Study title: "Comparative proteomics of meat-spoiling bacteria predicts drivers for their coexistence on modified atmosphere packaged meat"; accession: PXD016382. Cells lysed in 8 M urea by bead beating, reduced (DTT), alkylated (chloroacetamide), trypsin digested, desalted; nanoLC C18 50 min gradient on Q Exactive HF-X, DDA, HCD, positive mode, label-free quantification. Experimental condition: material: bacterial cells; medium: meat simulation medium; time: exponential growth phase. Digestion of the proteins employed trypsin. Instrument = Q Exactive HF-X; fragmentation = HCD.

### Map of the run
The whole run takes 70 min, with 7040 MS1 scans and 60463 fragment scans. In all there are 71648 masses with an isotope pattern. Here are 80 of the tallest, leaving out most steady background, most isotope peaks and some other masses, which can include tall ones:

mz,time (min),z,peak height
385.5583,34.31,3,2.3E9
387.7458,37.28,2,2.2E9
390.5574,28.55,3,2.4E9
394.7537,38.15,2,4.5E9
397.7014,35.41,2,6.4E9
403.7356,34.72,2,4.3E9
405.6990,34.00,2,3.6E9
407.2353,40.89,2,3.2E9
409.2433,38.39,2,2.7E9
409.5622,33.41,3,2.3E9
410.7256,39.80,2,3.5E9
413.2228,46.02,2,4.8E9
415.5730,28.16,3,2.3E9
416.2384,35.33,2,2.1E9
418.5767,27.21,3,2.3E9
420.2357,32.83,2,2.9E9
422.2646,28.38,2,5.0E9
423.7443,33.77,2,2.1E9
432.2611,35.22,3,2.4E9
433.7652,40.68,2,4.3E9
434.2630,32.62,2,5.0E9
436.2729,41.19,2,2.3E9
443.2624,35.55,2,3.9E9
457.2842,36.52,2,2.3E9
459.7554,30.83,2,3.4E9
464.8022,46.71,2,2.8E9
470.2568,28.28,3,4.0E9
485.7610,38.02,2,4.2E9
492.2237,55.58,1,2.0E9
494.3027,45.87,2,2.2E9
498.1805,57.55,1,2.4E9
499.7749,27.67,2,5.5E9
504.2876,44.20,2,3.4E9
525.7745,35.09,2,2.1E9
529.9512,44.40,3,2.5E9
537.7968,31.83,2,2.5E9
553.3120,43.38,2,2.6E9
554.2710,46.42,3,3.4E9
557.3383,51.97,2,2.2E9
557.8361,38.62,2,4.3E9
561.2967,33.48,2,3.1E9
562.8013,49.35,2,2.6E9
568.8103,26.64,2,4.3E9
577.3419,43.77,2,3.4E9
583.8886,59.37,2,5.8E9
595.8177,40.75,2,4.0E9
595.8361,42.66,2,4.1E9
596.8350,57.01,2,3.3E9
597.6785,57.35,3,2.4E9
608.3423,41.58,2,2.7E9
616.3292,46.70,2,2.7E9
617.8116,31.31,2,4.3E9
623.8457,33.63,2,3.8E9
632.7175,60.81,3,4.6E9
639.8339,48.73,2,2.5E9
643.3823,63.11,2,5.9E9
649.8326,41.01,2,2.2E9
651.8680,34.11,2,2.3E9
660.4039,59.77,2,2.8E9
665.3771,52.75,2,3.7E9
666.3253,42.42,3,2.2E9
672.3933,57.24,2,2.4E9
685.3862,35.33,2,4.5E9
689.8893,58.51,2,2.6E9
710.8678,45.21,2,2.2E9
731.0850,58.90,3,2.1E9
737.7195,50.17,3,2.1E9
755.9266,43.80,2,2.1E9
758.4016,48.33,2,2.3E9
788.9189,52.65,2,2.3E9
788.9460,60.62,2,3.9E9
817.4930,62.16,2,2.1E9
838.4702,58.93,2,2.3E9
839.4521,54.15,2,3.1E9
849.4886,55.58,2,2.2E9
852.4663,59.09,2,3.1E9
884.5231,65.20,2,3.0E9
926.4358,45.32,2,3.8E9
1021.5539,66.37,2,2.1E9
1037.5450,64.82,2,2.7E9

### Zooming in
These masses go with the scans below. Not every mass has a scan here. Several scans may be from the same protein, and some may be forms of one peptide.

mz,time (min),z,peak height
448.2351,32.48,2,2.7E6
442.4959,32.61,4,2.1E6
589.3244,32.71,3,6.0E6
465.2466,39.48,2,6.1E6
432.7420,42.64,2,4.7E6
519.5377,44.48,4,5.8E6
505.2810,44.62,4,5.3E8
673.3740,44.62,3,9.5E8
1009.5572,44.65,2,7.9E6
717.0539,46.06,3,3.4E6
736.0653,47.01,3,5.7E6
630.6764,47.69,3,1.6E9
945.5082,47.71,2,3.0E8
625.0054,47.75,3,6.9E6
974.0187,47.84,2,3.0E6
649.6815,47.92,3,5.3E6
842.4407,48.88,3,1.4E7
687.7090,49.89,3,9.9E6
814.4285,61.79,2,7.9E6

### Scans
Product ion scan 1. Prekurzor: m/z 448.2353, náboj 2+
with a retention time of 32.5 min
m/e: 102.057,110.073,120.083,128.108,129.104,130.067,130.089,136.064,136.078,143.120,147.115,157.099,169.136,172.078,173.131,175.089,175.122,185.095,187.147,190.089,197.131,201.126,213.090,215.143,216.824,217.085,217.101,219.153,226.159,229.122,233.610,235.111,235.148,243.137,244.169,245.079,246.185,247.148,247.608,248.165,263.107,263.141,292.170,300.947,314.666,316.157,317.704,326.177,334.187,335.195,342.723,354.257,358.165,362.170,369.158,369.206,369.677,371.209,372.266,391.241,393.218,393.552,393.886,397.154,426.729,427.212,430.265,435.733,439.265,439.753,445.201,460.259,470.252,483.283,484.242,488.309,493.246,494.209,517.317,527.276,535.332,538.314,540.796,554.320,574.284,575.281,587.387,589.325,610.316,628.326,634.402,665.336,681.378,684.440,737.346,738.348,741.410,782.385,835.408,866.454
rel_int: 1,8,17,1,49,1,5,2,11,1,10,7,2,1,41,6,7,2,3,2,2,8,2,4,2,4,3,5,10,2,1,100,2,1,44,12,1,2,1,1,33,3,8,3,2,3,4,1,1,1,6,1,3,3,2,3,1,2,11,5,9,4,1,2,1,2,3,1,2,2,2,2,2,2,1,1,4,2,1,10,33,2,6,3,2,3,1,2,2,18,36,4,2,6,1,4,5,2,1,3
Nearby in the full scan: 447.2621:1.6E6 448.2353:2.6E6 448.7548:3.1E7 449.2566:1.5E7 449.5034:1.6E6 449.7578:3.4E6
Interpreted peaks: nothing assigned
Ranking: unidentified

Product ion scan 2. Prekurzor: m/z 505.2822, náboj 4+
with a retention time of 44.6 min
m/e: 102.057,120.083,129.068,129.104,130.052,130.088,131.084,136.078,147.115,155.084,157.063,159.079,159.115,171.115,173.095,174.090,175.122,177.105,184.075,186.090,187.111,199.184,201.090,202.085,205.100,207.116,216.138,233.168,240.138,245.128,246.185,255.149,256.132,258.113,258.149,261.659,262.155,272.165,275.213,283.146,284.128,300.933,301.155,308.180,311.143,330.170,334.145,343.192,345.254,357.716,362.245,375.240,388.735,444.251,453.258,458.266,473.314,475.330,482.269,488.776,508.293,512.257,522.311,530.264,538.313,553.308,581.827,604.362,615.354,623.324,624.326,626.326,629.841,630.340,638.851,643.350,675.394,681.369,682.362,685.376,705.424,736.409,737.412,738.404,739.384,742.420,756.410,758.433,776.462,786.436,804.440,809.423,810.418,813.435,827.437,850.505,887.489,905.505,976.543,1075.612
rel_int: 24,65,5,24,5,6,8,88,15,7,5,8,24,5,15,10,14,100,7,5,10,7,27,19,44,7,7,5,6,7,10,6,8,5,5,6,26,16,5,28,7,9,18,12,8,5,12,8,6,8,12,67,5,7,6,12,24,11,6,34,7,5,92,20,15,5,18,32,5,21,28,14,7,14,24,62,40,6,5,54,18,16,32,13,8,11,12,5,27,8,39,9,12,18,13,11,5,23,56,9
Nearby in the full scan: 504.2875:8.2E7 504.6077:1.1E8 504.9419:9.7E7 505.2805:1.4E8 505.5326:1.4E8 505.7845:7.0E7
Interpreted peaks:
147.115: y1 +K
275.213: y2 +K
362.245: y3 +S
475.330: y4 +L
159.115: y4 3+
705.424: y6 +TE
776.462: y7 +A
388.735: y7 2+
905.505: y8 +E
453.258: y8 2+
976.543: y9 +A
488.776: y9 2+
1075.612: y10 +V
538.313: y10 2+
581.827: y11 2+ +S
638.851: y12 2+ +N
186.090: b2 +AN
530.264: b5 +KTD
643.350: b6 +L
742.420: b7 +V
129.104: y1-H2O
130.088: y1-NH3
887.489: y8-H2O
444.251: y8-H2O 2+
629.841: y12-H2O 2+
630.340: y12-NH3 2+
736.409: y14-NH3 2+
512.257: b5-H2O
626.326: b6-NH3
615.354: a6
240.138: int. SVA-H2O
258.149: int. SVA
283.146: int. VNS-H2O
301.155: int. VNS
330.170: int. TDL
458.266: int. KTDL
102.057: Imm-E
Ranking:
1) ANKTDLVNSVAEATELSKK | 0.99

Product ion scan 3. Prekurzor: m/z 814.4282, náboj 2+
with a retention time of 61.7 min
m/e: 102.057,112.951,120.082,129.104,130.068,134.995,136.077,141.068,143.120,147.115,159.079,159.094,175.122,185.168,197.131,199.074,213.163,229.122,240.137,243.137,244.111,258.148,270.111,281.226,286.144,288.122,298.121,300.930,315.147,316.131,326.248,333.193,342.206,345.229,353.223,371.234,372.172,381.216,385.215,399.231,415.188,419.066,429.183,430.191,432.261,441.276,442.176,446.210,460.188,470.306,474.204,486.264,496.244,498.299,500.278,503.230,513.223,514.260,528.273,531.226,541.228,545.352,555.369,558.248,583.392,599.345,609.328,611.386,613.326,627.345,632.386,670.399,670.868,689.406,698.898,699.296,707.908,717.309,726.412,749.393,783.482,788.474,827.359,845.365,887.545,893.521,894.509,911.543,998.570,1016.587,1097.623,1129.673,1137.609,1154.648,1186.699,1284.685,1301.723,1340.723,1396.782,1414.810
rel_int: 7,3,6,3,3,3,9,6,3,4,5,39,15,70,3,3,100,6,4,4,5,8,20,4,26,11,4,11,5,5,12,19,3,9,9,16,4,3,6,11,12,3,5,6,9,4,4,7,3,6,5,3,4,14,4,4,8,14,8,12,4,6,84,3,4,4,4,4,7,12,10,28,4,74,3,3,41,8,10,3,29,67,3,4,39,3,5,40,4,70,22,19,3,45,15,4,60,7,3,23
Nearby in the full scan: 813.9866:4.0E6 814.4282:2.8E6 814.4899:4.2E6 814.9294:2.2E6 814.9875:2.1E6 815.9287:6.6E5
Interpreted peaks:
175.122: y1 +R
345.229: y3 +GL
555.369: y5 +PL
670.399: y6 +D
783.482: y7 +I
911.543: y8 +Q
1097.623: y9 +W
1154.648: y10 +G
1340.723: y11 +W
670.868: y11 2+
159.079: b2 +AS
288.122: b3 +E
474.204: b4 +W
531.226: b5 +G
717.309: b6 +W
845.365: b7 +Q
894.509: y8-NH3
1137.609: y10-NH3
141.068: b2-H2O
270.111: b3-H2O
699.296: b6-H2O
827.359: b7-H2O
446.210: a4
503.230: a5
372.172: int. GWQ
430.191: int. WGW
460.188: int. SEWG
102.057: Imm-E
159.094: Imm-W
Ranking:
1) ASEWGWQIDPLGLR | 0.99
Probable co-eluting peptide: LVLDGIEVVGSLVGTR, charge 2, m/z 813.99; its peaks: b2 213.163, b3 326.248, y3 333.193, y4 432.261, b4 441.276, b5 498.299, b6 611.386, y7 689.406, y8 788.474, y9 887.545, y10 1016.587, y11 1129.673, y12 1186.699, y13 1301.723, y14 1414.810

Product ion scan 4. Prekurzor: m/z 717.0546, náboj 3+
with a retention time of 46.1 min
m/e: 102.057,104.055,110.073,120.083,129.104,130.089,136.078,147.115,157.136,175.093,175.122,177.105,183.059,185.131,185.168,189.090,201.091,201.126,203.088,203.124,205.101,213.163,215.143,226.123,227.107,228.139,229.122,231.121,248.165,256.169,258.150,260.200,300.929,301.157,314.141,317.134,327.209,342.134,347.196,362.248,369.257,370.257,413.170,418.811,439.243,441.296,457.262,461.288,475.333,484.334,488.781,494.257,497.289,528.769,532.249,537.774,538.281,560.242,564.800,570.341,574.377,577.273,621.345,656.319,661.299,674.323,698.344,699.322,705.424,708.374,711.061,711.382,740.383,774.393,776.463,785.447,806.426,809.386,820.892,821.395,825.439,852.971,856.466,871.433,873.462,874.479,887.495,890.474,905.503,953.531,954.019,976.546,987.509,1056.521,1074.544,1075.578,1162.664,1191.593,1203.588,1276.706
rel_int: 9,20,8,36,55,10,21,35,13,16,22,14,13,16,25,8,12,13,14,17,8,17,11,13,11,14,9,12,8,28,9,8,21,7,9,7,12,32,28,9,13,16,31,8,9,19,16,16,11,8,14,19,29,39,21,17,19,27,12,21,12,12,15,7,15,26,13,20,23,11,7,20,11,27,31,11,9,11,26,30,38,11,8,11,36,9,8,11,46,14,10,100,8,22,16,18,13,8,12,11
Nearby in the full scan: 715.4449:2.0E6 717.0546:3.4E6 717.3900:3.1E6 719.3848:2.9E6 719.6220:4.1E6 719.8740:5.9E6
Against scan 2, the neutral mass is about 131.04 Da heavier. The peaks in common include that scan's y1, y3, y4, y6, y7, y8, y9 and y9 2+. Shifted by that mass: that scan's b2 to 317.134 (b3 here), b6 to 774.393 (b7 here), b7 to 873.462 (b8 here).
Interpreted peaks:
147.115: y1 +K
362.248: y3 +SK
475.333: y4 +L
705.424: y6 +TE
776.463: y7 +A
905.503: y8 +E
976.546: y9 +A
488.781: y9 2+
1276.706: y12 +NSV
852.971: y16 2+
203.088: b2 +MA
317.134: b3 +N
774.393: b7
873.462: b8 +V
987.509: b9 +N
494.257: b9 2+
1074.544: b10 +S
537.774: b10 2+
129.104: y1-H2O
130.089: y1-NH3
887.495: y8-H2O
1056.521: b10-H2O
528.769: b10-H2O 2+
175.093: a2
711.382: precursor-NH3 3+
258.150: int. SVA
301.157: int. VNS
327.209: int. LVN
102.057: Imm-E
104.055: Imm-M
538.281: b10 2+ isotope
Ranking:
1) MANKTDLVNSVAEATELSKK | 0.99

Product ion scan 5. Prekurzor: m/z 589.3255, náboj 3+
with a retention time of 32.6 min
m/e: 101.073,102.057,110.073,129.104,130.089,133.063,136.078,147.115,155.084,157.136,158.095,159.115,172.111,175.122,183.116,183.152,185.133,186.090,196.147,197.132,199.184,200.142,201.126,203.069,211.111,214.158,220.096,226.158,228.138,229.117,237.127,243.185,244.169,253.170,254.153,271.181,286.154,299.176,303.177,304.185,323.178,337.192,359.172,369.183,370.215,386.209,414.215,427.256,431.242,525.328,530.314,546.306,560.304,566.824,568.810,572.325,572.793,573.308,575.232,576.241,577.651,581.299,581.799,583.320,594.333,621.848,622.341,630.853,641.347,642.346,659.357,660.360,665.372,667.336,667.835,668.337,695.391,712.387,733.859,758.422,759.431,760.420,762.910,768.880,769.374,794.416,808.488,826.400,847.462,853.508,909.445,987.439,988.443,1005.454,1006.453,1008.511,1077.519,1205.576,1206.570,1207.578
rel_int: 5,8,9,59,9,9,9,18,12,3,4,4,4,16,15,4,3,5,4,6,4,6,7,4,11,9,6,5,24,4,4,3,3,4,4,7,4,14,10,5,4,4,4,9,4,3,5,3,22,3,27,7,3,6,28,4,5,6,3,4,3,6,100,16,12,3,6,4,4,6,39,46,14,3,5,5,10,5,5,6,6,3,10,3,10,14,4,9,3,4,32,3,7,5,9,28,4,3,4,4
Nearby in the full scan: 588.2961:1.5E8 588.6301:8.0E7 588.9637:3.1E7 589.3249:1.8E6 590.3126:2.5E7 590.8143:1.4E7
Interpreted peaks:
147.115: y1 +K
853.508: y8
427.256: y8 2+
566.824: y11 2+ +AAH
630.853: y12 2+ +Q
712.387: y13 2+ +Y
762.910: y14 2+ +T
129.104: y1-H2O
130.089: y1-NH3
200.142: y2-H2O
201.126: y2-NH3
621.848: y12-H2O 2+
622.341: y12-NH3 2+
101.073: a1
214.158: a2
583.320: precursor-H2O 3+
110.073: Imm-H
136.078: Imm-Y
Ranking:
1) QLTYQAAHHQLVASAK | 0.90
Probable co-eluting peptide: LNAMKEDDSVEVQQR, charge 3, m/z 587.96; its peaks: y1 175.122, b2 228.138, b3 299.176, y3 431.242, y4 530.314, y5 659.357, y6 758.422

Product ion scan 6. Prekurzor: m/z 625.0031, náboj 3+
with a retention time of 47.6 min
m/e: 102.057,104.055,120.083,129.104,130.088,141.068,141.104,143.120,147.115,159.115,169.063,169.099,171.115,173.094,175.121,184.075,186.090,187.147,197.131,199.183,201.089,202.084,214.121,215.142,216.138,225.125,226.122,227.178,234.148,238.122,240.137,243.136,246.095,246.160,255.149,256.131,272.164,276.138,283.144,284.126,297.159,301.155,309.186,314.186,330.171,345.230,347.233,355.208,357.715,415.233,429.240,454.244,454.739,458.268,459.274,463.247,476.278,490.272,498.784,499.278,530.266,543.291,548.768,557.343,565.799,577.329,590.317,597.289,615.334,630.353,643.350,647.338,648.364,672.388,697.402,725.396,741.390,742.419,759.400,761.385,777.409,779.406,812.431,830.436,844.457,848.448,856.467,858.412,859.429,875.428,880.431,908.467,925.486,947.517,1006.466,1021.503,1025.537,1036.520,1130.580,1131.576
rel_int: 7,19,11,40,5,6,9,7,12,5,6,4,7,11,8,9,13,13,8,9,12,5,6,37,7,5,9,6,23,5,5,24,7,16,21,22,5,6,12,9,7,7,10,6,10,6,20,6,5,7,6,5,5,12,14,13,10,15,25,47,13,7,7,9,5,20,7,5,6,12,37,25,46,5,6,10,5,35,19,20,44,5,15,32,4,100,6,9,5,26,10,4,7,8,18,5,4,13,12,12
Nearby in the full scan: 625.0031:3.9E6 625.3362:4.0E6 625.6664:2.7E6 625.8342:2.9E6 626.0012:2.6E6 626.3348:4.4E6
Compared with scan 2, the neutral mass is about 145.11 Da lighter. Recurring here: scan 2's b2, b5, b6, b7 and y1.
Interpreted peaks:
147.115: y1 +K
234.148: y2 +S
347.233: y3 +L
476.278: y4 +E
577.329: y5 +T
648.364: y6 +A
777.409: y7 +E
848.448: y8 +A
947.517: y9 +V
1131.576: y11 +N[Ammonia-loss]S
844.457: y16 2+
186.090: b2 +AN
314.186: b3 +K
415.233: b4 +T
530.266: b5 +D
643.350: b6 +L
742.419: b7 +V
1025.537: b10 +N[Ammonia-loss]SV
129.104: y1-H2O
130.088: y1-NH3
216.138: y2-H2O
458.268: y4-H2O
630.353: y6-H2O
759.400: y7-H2O
830.436: y8-H2O
169.063: b2-NH3
297.159: b3-NH3
725.396: b7-NH3
908.467: b9-H2O
284.126: int. VN[Ammonia-loss]S
330.171: int. TDL
429.240: int. TDLV
102.057: Imm-E
Ranking:
1) ANKTDLVN[Ammonia-loss]SVAEATELSK | 0.60

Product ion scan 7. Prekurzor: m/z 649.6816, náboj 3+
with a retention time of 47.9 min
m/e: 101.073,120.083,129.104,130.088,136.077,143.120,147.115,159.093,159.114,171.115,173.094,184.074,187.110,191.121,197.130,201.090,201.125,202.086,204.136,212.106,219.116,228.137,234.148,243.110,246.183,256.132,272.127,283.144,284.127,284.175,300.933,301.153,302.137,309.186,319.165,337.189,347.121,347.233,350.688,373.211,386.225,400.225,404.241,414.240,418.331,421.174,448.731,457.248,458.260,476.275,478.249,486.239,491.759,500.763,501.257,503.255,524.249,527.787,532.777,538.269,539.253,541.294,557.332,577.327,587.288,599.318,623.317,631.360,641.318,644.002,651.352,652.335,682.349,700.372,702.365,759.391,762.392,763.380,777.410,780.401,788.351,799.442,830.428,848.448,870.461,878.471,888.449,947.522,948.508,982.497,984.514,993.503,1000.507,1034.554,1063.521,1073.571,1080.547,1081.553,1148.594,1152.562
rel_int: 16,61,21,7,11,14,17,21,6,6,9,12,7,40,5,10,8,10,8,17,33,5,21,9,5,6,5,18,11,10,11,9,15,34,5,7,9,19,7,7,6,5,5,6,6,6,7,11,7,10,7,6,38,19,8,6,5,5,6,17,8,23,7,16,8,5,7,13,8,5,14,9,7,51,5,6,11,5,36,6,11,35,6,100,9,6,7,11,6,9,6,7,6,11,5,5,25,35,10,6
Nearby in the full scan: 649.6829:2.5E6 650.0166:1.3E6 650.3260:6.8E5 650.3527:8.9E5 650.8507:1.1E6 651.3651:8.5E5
Interpreted peaks:
147.115: y1 +K
234.148: y2 +S
347.233: y3 +L
476.275: y4 +E
577.327: y5 +T
777.410: y7 +EA
848.448: y8 +A
947.522: y9 +V
1034.554: y10 +S
1148.594: y11 +N
243.110: b2 +[Carbamidomethyl]-AN
587.288: b5 +KTD
700.372: b6 +L
350.688: b6 2+
799.442: b7 +V
400.225: b7 2+
457.248: b8 2+ +N
1000.507: b9 +S
500.763: b9 2+
129.104: y1-H2O
130.088: y1-NH3
759.391: y7-H2O
830.428: y8-H2O
780.401: y15-NH3 2+
448.731: b8-NH3 2+
982.497: b9-H2O
491.759: b9-H2O 2+
541.294: b10-H2O 2+
101.073: a1
644.002: precursor-NH3 3+
143.120: int. VA-CO
159.114: int. SV-CO
171.115: int. VA
173.094: int. AT
184.074: int. NS-H2O
187.110: int. SV
201.090: int. AE
201.125: int. LS
202.086: int. NS
272.127: int. AEA
283.144: int. VNS-H2O
284.127: int. EAT-H2O
301.153: int. VNS
302.137: int. EAT
414.240: int. LVNS
Ranking:
1) [Carbamidomethyl]-ANKTDLVNSVAEATELSK | 0.55
2) ANK[Carbamidomethyl]TDLVNSVAEATELSK | 0.10

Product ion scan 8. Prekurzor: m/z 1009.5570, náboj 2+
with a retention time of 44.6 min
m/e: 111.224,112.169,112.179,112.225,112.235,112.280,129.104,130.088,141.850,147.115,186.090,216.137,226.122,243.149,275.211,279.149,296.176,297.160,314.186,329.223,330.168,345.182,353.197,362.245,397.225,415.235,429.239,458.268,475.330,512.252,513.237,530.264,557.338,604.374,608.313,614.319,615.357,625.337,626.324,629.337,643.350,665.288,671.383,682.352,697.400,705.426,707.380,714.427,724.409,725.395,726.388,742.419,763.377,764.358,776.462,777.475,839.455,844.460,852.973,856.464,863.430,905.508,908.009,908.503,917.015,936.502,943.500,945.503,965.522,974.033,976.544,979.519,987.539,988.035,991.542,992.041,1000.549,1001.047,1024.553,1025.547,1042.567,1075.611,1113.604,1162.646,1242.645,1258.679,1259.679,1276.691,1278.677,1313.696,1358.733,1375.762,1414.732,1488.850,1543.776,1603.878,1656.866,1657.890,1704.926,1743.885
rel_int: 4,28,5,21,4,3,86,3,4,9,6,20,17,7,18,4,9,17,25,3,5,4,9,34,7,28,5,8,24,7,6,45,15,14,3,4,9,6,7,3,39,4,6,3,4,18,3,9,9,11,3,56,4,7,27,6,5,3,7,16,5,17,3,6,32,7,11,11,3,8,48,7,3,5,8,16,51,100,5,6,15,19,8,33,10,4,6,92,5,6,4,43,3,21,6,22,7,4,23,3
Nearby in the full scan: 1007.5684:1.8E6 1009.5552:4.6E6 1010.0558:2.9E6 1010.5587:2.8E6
The same neutral mass as scan 2, at another charge and at about the same time. Recurring here: scan 2's y2, y3, y4, y6, y7, y8, y9 and y10.
Interpreted peaks:
147.115: y1 +K
275.211: y2 +K
362.245: y3 +S
475.330: y4 +L
604.374: y5 +E
705.426: y6 +T
776.462: y7 +A
905.508: y8 +E
976.544: y9 +A
1075.611: y10 +V
1162.646: y11 +S
1276.691: y12 +N
1375.762: y13 +V
1488.850: y14 +L
1603.878: y15 +D
1704.926: y16 +T
852.973: y16 2+
917.015: y17 2+ +K
974.033: y18 2+ +N
186.090: b2 +AN
314.186: b3 +K
415.235: b4 +T
530.264: b5 +D
643.350: b6 +L
742.419: b7 +V
856.464: b8 +N
943.500: b9 +S
1042.567: b10 +V
1113.604: b11 +A
1242.645: b12 +E
1313.696: b13 +A
1414.732: b14 +T
1543.776: b15 +E
1656.866: b16 +L
1743.885: b17 +S
936.502: b18 2+ +K
129.104: y1-H2O
130.088: y1-NH3
1258.679: y12-H2O
1358.733: y13-NH3
844.460: y16-NH3 2+
908.009: y17-H2O 2+
908.503: y17-NH3 2+
965.522: y18-NH3 2+
296.176: b3-H2O
297.160: b3-NH3
397.225: b4-H2O
512.252: b5-H2O
513.237: b5-NH3
625.337: b6-H2O
626.324: b6-NH3
724.409: b7-H2O
725.395: b7-NH3
1024.553: b10-H2O
1025.547: b10-NH3
615.357: a6
714.427: a7
1000.549: precursor-H2O 2+
1001.047: precursor-NH3 2+
216.137: int. SK
243.149: int. NK
329.223: int. LSK
330.168: int. TDL
345.182: int. KTD
429.239: int. TDLV
458.268: int. KTDL
Ranking:
1) ANKTDLVNSVAEATELSKK | 0.99

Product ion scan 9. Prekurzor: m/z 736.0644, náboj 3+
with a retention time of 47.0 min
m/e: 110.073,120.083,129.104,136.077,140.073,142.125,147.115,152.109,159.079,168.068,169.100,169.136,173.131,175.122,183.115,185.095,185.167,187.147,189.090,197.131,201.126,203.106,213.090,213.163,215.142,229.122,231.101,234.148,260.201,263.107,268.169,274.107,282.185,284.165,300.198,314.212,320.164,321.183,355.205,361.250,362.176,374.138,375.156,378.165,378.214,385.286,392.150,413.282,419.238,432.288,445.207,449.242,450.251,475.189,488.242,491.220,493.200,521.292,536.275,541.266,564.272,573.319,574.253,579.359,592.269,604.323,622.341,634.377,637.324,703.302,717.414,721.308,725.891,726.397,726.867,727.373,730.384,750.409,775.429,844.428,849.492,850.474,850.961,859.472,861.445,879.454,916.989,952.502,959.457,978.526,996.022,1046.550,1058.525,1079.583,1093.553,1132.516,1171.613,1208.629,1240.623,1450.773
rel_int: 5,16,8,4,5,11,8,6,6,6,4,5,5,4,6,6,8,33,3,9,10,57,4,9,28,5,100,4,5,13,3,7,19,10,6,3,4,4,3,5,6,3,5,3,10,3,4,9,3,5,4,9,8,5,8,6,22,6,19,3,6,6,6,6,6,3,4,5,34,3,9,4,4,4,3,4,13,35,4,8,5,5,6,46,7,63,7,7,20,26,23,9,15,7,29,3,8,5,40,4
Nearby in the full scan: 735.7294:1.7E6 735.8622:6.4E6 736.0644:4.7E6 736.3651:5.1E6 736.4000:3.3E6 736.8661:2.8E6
Interpreted peaks:
147.115: y1 +K
260.201: y2 +L
361.250: y3 +T
432.288: y4 +A
579.359: y5 +F
849.492: y8 +GNV
1079.583: y10 +TE
1208.629: y11 +E
1450.773: y13 +NK
725.891: y13 2+
775.429: y14 2+ +V
859.472: y16 2+ +PA
916.989: y17 2+ +D
952.502: y18 2+ +A
996.022: y19 2+ +S
1046.550: y20 2+ +T
215.142: b2 +LT
488.242: b5 +SAD
129.104: y1-H2O
850.474: y16-H2O 2+
850.961: y16-NH3 2+
197.131: b2-H2O
284.165: b3-H2O
355.205: b4-H2O
187.147: a2
268.169: int. PAV
274.107: int. SAD
320.164: int. FAT
375.156: int. TSAD
419.238: int. VFAT
120.083: Imm-F
726.397: y13 2+ isotope
Ranking:
1) LTSADPAVNKETEGNVFATLK at M+1 | 0.99

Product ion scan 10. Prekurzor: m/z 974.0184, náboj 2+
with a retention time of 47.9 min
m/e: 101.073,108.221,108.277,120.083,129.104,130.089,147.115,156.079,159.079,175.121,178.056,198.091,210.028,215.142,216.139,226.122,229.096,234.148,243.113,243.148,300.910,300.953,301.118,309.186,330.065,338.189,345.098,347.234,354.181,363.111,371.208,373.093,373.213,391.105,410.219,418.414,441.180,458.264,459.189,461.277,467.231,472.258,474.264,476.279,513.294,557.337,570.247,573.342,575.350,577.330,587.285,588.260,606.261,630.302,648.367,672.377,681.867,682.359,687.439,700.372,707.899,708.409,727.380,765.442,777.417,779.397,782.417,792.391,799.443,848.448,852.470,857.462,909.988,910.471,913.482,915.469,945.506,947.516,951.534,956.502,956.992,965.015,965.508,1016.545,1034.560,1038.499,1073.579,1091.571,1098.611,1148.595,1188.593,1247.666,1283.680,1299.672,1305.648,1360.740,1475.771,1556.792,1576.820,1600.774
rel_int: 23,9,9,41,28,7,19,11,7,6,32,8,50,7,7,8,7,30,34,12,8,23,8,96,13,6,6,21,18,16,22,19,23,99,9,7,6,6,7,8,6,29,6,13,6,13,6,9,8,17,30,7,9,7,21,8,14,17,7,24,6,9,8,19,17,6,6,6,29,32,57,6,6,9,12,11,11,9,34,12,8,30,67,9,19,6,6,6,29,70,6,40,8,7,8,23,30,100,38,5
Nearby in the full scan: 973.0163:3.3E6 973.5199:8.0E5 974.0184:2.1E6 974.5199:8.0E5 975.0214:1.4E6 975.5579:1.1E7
Interpreted peaks:
147.115: y1 +K
234.148: y2 +S
347.234: y3 +L
476.279: y4 +E
577.330: y5 +T
648.367: y6 +A
777.417: y7 +E
848.448: y8 +A
947.516: y9 +V
474.264: y9 2+
1034.560: y10 +S
1148.595: y11 +N
1247.666: y12 +V
1360.740: y13 +L
1475.771: y14 +D
1576.820: y15 +T
909.988: y17 2+ +NK
243.113: b2 +[Carbamidomethyl]-AN
371.208: b3 +K
472.258: b4 +T
587.285: b5 +D
700.372: b6 +L
799.443: b7 +V
913.482: b8 +N
1299.672: b12
129.104: y1-H2O
130.089: y1-NH3
216.139: y2-H2O
458.264: y4-H2O
1016.545: y10-H2O
354.181: b3-NH3
682.359: b6-H2O
782.417: b7-NH3
727.380: b14-H2O 2+
792.391: b15-NH3 2+
101.073: a1
672.377: a6
965.015: precursor-H2O 2+
965.508: precursor-NH3 2+
243.148: int. NK
Ranking:
1) [Carbamidomethyl]-ANKTDLVNSVAEATELSK | 0.90

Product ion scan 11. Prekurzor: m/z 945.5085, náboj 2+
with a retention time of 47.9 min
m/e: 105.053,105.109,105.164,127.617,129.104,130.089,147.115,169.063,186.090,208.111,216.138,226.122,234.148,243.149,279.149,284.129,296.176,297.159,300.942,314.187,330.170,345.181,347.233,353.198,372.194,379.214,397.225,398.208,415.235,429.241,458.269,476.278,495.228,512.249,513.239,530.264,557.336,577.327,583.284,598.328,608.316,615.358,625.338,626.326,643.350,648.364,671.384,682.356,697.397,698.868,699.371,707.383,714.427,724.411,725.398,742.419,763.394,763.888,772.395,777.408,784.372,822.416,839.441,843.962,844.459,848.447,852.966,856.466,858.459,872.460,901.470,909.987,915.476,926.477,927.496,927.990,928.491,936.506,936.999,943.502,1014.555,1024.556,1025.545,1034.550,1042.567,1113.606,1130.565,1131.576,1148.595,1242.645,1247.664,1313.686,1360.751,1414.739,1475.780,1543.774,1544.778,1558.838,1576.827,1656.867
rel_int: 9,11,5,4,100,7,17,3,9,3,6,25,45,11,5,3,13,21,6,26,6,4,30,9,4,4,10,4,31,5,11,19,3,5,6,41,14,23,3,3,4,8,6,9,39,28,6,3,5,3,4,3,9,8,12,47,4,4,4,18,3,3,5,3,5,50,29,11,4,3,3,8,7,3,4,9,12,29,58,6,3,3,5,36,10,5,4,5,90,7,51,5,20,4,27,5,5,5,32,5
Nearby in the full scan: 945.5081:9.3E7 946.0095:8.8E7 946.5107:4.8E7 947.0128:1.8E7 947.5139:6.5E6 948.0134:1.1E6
Against scan 10, the neutral mass is about 57.02 Da lighter. The peaks in common include scan 10's y8, y10, y11, y12, y13, y14, y15 and y17 2+. Shifted by that mass: that scan's b2 to 186.090, b3 to 314.187, b4 to 415.235, b5 to 530.264, b6 to 643.350.
Interpreted peaks:
147.115: y1 +K
234.148: y2 +S
347.233: y3 +L
476.278: y4 +E
577.327: y5 +T
648.364: y6 +A
777.408: y7 +E
848.447: y8 +A
1034.550: y10 +SV
1148.595: y11 +N
1247.664: y12 +V
1360.751: y13 +L
1475.780: y14 +D
1576.827: y15 +T
852.966: y16 2+ +K
909.987: y17 2+ +N
186.090: b2 +AN
314.187: b3 +K
415.235: b4 +T
530.264: b5 +D
643.350: b6 +L
742.419: b7 +V
856.466: b8 +N
943.502: b9 +S
1042.567: b10 +V
1113.606: b11 +A
1242.645: b12 +E
1313.686: b13 +A
1414.739: b14 +T
1543.774: b15 +E
772.395: b15 2+
1656.867: b16 +L
872.460: b17 2+ +S
129.104: y1-H2O
130.089: y1-NH3
216.138: y2-H2O
458.269: y4-H2O
1131.576: y11-NH3
843.962: y16-H2O 2+
844.459: y16-NH3 2+
901.470: y17-NH3 2+
169.063: b2-NH3
296.176: b3-H2O
297.159: b3-NH3
397.225: b4-H2O
398.208: b4-NH3
512.249: b5-H2O
513.239: b5-NH3
625.338: b6-H2O
626.326: b6-NH3
724.411: b7-H2O
725.398: b7-NH3
839.441: b8-NH3
926.477: b9-NH3
1024.556: b10-H2O
1025.545: b10-NH3
698.868: b14-H2O 2+
763.394: b15-H2O 2+
615.358: a6
714.427: a7
936.506: precursor-H2O 2+
936.999: precursor-NH3 2+
243.149: int. NK
330.170: int. TDL
345.181: int. KTD
372.194: int. NSVA
429.241: int. TDLV
699.371: b14-H2O 2+ isotope
763.888: b15-H2O 2+ isotope
1544.778: b15 isotope
Ranking:
1) ANKTDLVNSVAEATELSK | 0.99

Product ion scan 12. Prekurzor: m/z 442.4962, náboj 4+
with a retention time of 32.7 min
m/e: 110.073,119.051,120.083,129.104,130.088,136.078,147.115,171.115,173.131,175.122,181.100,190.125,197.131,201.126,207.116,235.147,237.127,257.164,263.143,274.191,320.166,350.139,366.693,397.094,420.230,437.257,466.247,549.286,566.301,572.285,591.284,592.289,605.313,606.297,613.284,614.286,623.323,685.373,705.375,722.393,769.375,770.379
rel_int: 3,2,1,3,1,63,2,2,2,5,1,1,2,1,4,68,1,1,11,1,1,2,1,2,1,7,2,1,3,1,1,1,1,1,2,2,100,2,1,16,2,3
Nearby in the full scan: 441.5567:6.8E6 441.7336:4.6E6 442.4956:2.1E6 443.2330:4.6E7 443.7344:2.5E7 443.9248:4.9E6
Interpreted peaks: nothing assigned
Ranking: none found

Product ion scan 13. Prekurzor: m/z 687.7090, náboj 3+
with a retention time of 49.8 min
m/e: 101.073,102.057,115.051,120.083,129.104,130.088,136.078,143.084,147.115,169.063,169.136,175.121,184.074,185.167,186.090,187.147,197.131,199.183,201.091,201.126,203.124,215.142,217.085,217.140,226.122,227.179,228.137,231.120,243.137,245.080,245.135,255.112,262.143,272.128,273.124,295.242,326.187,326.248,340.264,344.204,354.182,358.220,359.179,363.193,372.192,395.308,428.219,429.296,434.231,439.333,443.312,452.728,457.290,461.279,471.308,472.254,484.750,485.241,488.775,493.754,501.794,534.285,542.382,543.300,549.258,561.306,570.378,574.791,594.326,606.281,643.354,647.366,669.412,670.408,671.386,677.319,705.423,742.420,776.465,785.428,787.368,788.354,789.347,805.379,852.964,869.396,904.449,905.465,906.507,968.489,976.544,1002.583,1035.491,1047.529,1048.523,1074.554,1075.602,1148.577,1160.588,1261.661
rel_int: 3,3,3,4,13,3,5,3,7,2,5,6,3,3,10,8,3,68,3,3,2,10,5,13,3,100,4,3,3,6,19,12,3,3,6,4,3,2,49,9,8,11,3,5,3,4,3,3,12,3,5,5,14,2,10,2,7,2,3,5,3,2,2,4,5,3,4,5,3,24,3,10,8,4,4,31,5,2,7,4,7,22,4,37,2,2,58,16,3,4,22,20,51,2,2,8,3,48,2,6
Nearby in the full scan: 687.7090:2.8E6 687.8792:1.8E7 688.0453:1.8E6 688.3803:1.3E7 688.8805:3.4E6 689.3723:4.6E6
Interpreted peaks: nothing assigned
Ranking: unknown

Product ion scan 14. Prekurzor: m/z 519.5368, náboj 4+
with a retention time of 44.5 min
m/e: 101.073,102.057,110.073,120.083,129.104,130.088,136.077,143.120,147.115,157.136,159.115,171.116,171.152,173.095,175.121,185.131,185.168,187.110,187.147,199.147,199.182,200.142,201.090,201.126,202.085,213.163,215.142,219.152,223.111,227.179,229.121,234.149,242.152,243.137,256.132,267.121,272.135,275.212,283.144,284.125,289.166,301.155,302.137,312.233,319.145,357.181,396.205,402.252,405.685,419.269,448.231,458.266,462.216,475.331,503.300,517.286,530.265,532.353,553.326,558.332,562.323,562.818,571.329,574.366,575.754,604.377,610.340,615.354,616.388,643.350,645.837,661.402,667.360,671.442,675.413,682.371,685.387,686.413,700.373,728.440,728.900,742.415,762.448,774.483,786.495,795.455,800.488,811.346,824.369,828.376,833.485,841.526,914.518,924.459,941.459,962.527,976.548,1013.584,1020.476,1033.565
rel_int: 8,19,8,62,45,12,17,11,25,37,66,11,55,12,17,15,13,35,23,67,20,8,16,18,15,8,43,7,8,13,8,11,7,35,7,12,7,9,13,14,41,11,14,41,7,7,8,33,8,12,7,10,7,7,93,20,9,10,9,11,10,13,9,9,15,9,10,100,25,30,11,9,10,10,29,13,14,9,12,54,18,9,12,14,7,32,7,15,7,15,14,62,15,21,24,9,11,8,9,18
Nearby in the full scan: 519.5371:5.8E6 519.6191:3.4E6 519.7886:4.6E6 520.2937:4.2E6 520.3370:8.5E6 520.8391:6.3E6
Interpreted peaks: nothing assigned
Ranking: no peptide assigned

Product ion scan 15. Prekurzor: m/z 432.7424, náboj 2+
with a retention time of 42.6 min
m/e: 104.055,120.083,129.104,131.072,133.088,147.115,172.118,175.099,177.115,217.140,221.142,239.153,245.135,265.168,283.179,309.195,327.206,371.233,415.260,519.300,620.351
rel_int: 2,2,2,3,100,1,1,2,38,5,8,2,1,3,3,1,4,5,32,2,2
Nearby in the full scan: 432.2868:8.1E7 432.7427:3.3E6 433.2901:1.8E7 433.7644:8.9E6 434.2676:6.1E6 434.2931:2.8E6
Interpreted peaks:
147.115: y1 +K
519.300: y4 +PFQ
620.351: y5 +T
245.135: b2 +MI
217.140: a2
104.055: Imm-M
120.083: Imm-F
Ranking:
1) MITPFQK | 0.90

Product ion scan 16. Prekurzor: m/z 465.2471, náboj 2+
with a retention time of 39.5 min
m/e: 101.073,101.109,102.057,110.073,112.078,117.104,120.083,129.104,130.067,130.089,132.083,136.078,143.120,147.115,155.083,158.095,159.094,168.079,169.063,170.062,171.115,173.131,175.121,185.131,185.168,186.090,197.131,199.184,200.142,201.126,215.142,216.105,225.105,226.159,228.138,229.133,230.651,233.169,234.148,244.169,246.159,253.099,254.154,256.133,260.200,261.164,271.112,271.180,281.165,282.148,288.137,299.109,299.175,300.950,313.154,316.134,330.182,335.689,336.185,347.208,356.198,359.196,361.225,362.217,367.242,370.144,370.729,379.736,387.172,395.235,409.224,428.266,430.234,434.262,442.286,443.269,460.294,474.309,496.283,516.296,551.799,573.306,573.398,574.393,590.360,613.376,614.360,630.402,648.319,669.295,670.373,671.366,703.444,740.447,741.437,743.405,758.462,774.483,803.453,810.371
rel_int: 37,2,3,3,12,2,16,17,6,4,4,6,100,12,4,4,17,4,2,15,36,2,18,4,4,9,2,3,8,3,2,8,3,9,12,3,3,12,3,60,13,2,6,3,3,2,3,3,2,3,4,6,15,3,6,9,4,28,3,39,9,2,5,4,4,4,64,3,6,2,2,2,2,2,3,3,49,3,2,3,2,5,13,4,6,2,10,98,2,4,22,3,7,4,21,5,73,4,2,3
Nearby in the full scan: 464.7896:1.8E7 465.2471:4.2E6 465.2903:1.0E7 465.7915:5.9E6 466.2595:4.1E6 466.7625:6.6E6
Interpreted peaks:
147.115: y1 +K
244.169: y2 +P
359.196: y3 +D
430.234: y4 +A
614.360: y6 +AL
743.405: y7 +E
316.134: b2 +WE
387.172: b3 +A
129.104: y1-H2O
130.089: y1-NH3
226.159: y2-H2O
288.137: a2
101.109: Imm-K
102.057: Imm-E
159.094: Imm-W
Ranking:
1) WEALADPK | 0.90

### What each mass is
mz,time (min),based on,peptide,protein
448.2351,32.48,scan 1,unlabelled,-
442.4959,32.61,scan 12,unlabelled,-
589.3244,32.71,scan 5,QLTYQAAHHQLVASAK,6-phospho-beta-glucosidase (A0A1D2KK68)
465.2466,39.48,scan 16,WEALADPK,6-phospho-beta-glucosidase (A0A1D2KK68)
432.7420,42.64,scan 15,MITPFQK,6-phospho-beta-glucosidase (A0A1D2KK68)
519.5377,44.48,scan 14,unlabelled,-
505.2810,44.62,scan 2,ANKTDLVNSVAEATELSKK,hbs
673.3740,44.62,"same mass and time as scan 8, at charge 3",ANKTDLVNSVAEATELSKK,hbs
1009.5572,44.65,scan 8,ANKTDLVNSVAEATELSKK,hbs
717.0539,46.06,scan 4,MANKTDLVNSVAEATELSKK,hbs
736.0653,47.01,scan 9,LTSADPAVNKETEGNVFATLK at M+1,6-phospho-beta-glucosidase (A0A1D2KK68)
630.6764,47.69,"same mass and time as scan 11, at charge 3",ANKTDLVNSVAEATELSK,hbs
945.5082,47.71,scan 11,ANKTDLVNSVAEATELSK,hbs
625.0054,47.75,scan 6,ANKTDLVN[Ammonia-loss]SVAEATELSK (uncertain),"hbs, if the peptide is right"
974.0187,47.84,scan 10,[Carbamidomethyl]-ANKTDLVNSVAEATELSK,hbs
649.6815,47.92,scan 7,[Carbamidomethyl]-ANKTDLVNSVAEATELSK (uncertain),"hbs, if the peptide is right"
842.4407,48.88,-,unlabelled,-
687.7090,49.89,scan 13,unlabelled,-
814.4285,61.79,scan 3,ASEWGWQIDPLGLR,6-phospho-beta-glucosidase (A0A1D2KK68)

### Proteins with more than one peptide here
- Scans 2, 4, 8, 10 and 11: 3 peptides of HU family DNA-binding protein (hbs, A0A1D2JWY2). These scans cover residues 1-20 of its 91 residues. Scans 6 and 7 may belong here too.
- Scans 3, 5, 9, 15 and 16: 5 peptides of 6-phospho-beta-glucosidase (CNY62_04775, A0A1D2KK68). These scans cover residues 1-7, 45-52, 205-220, 317-337 and 343-356 of its 483 residues.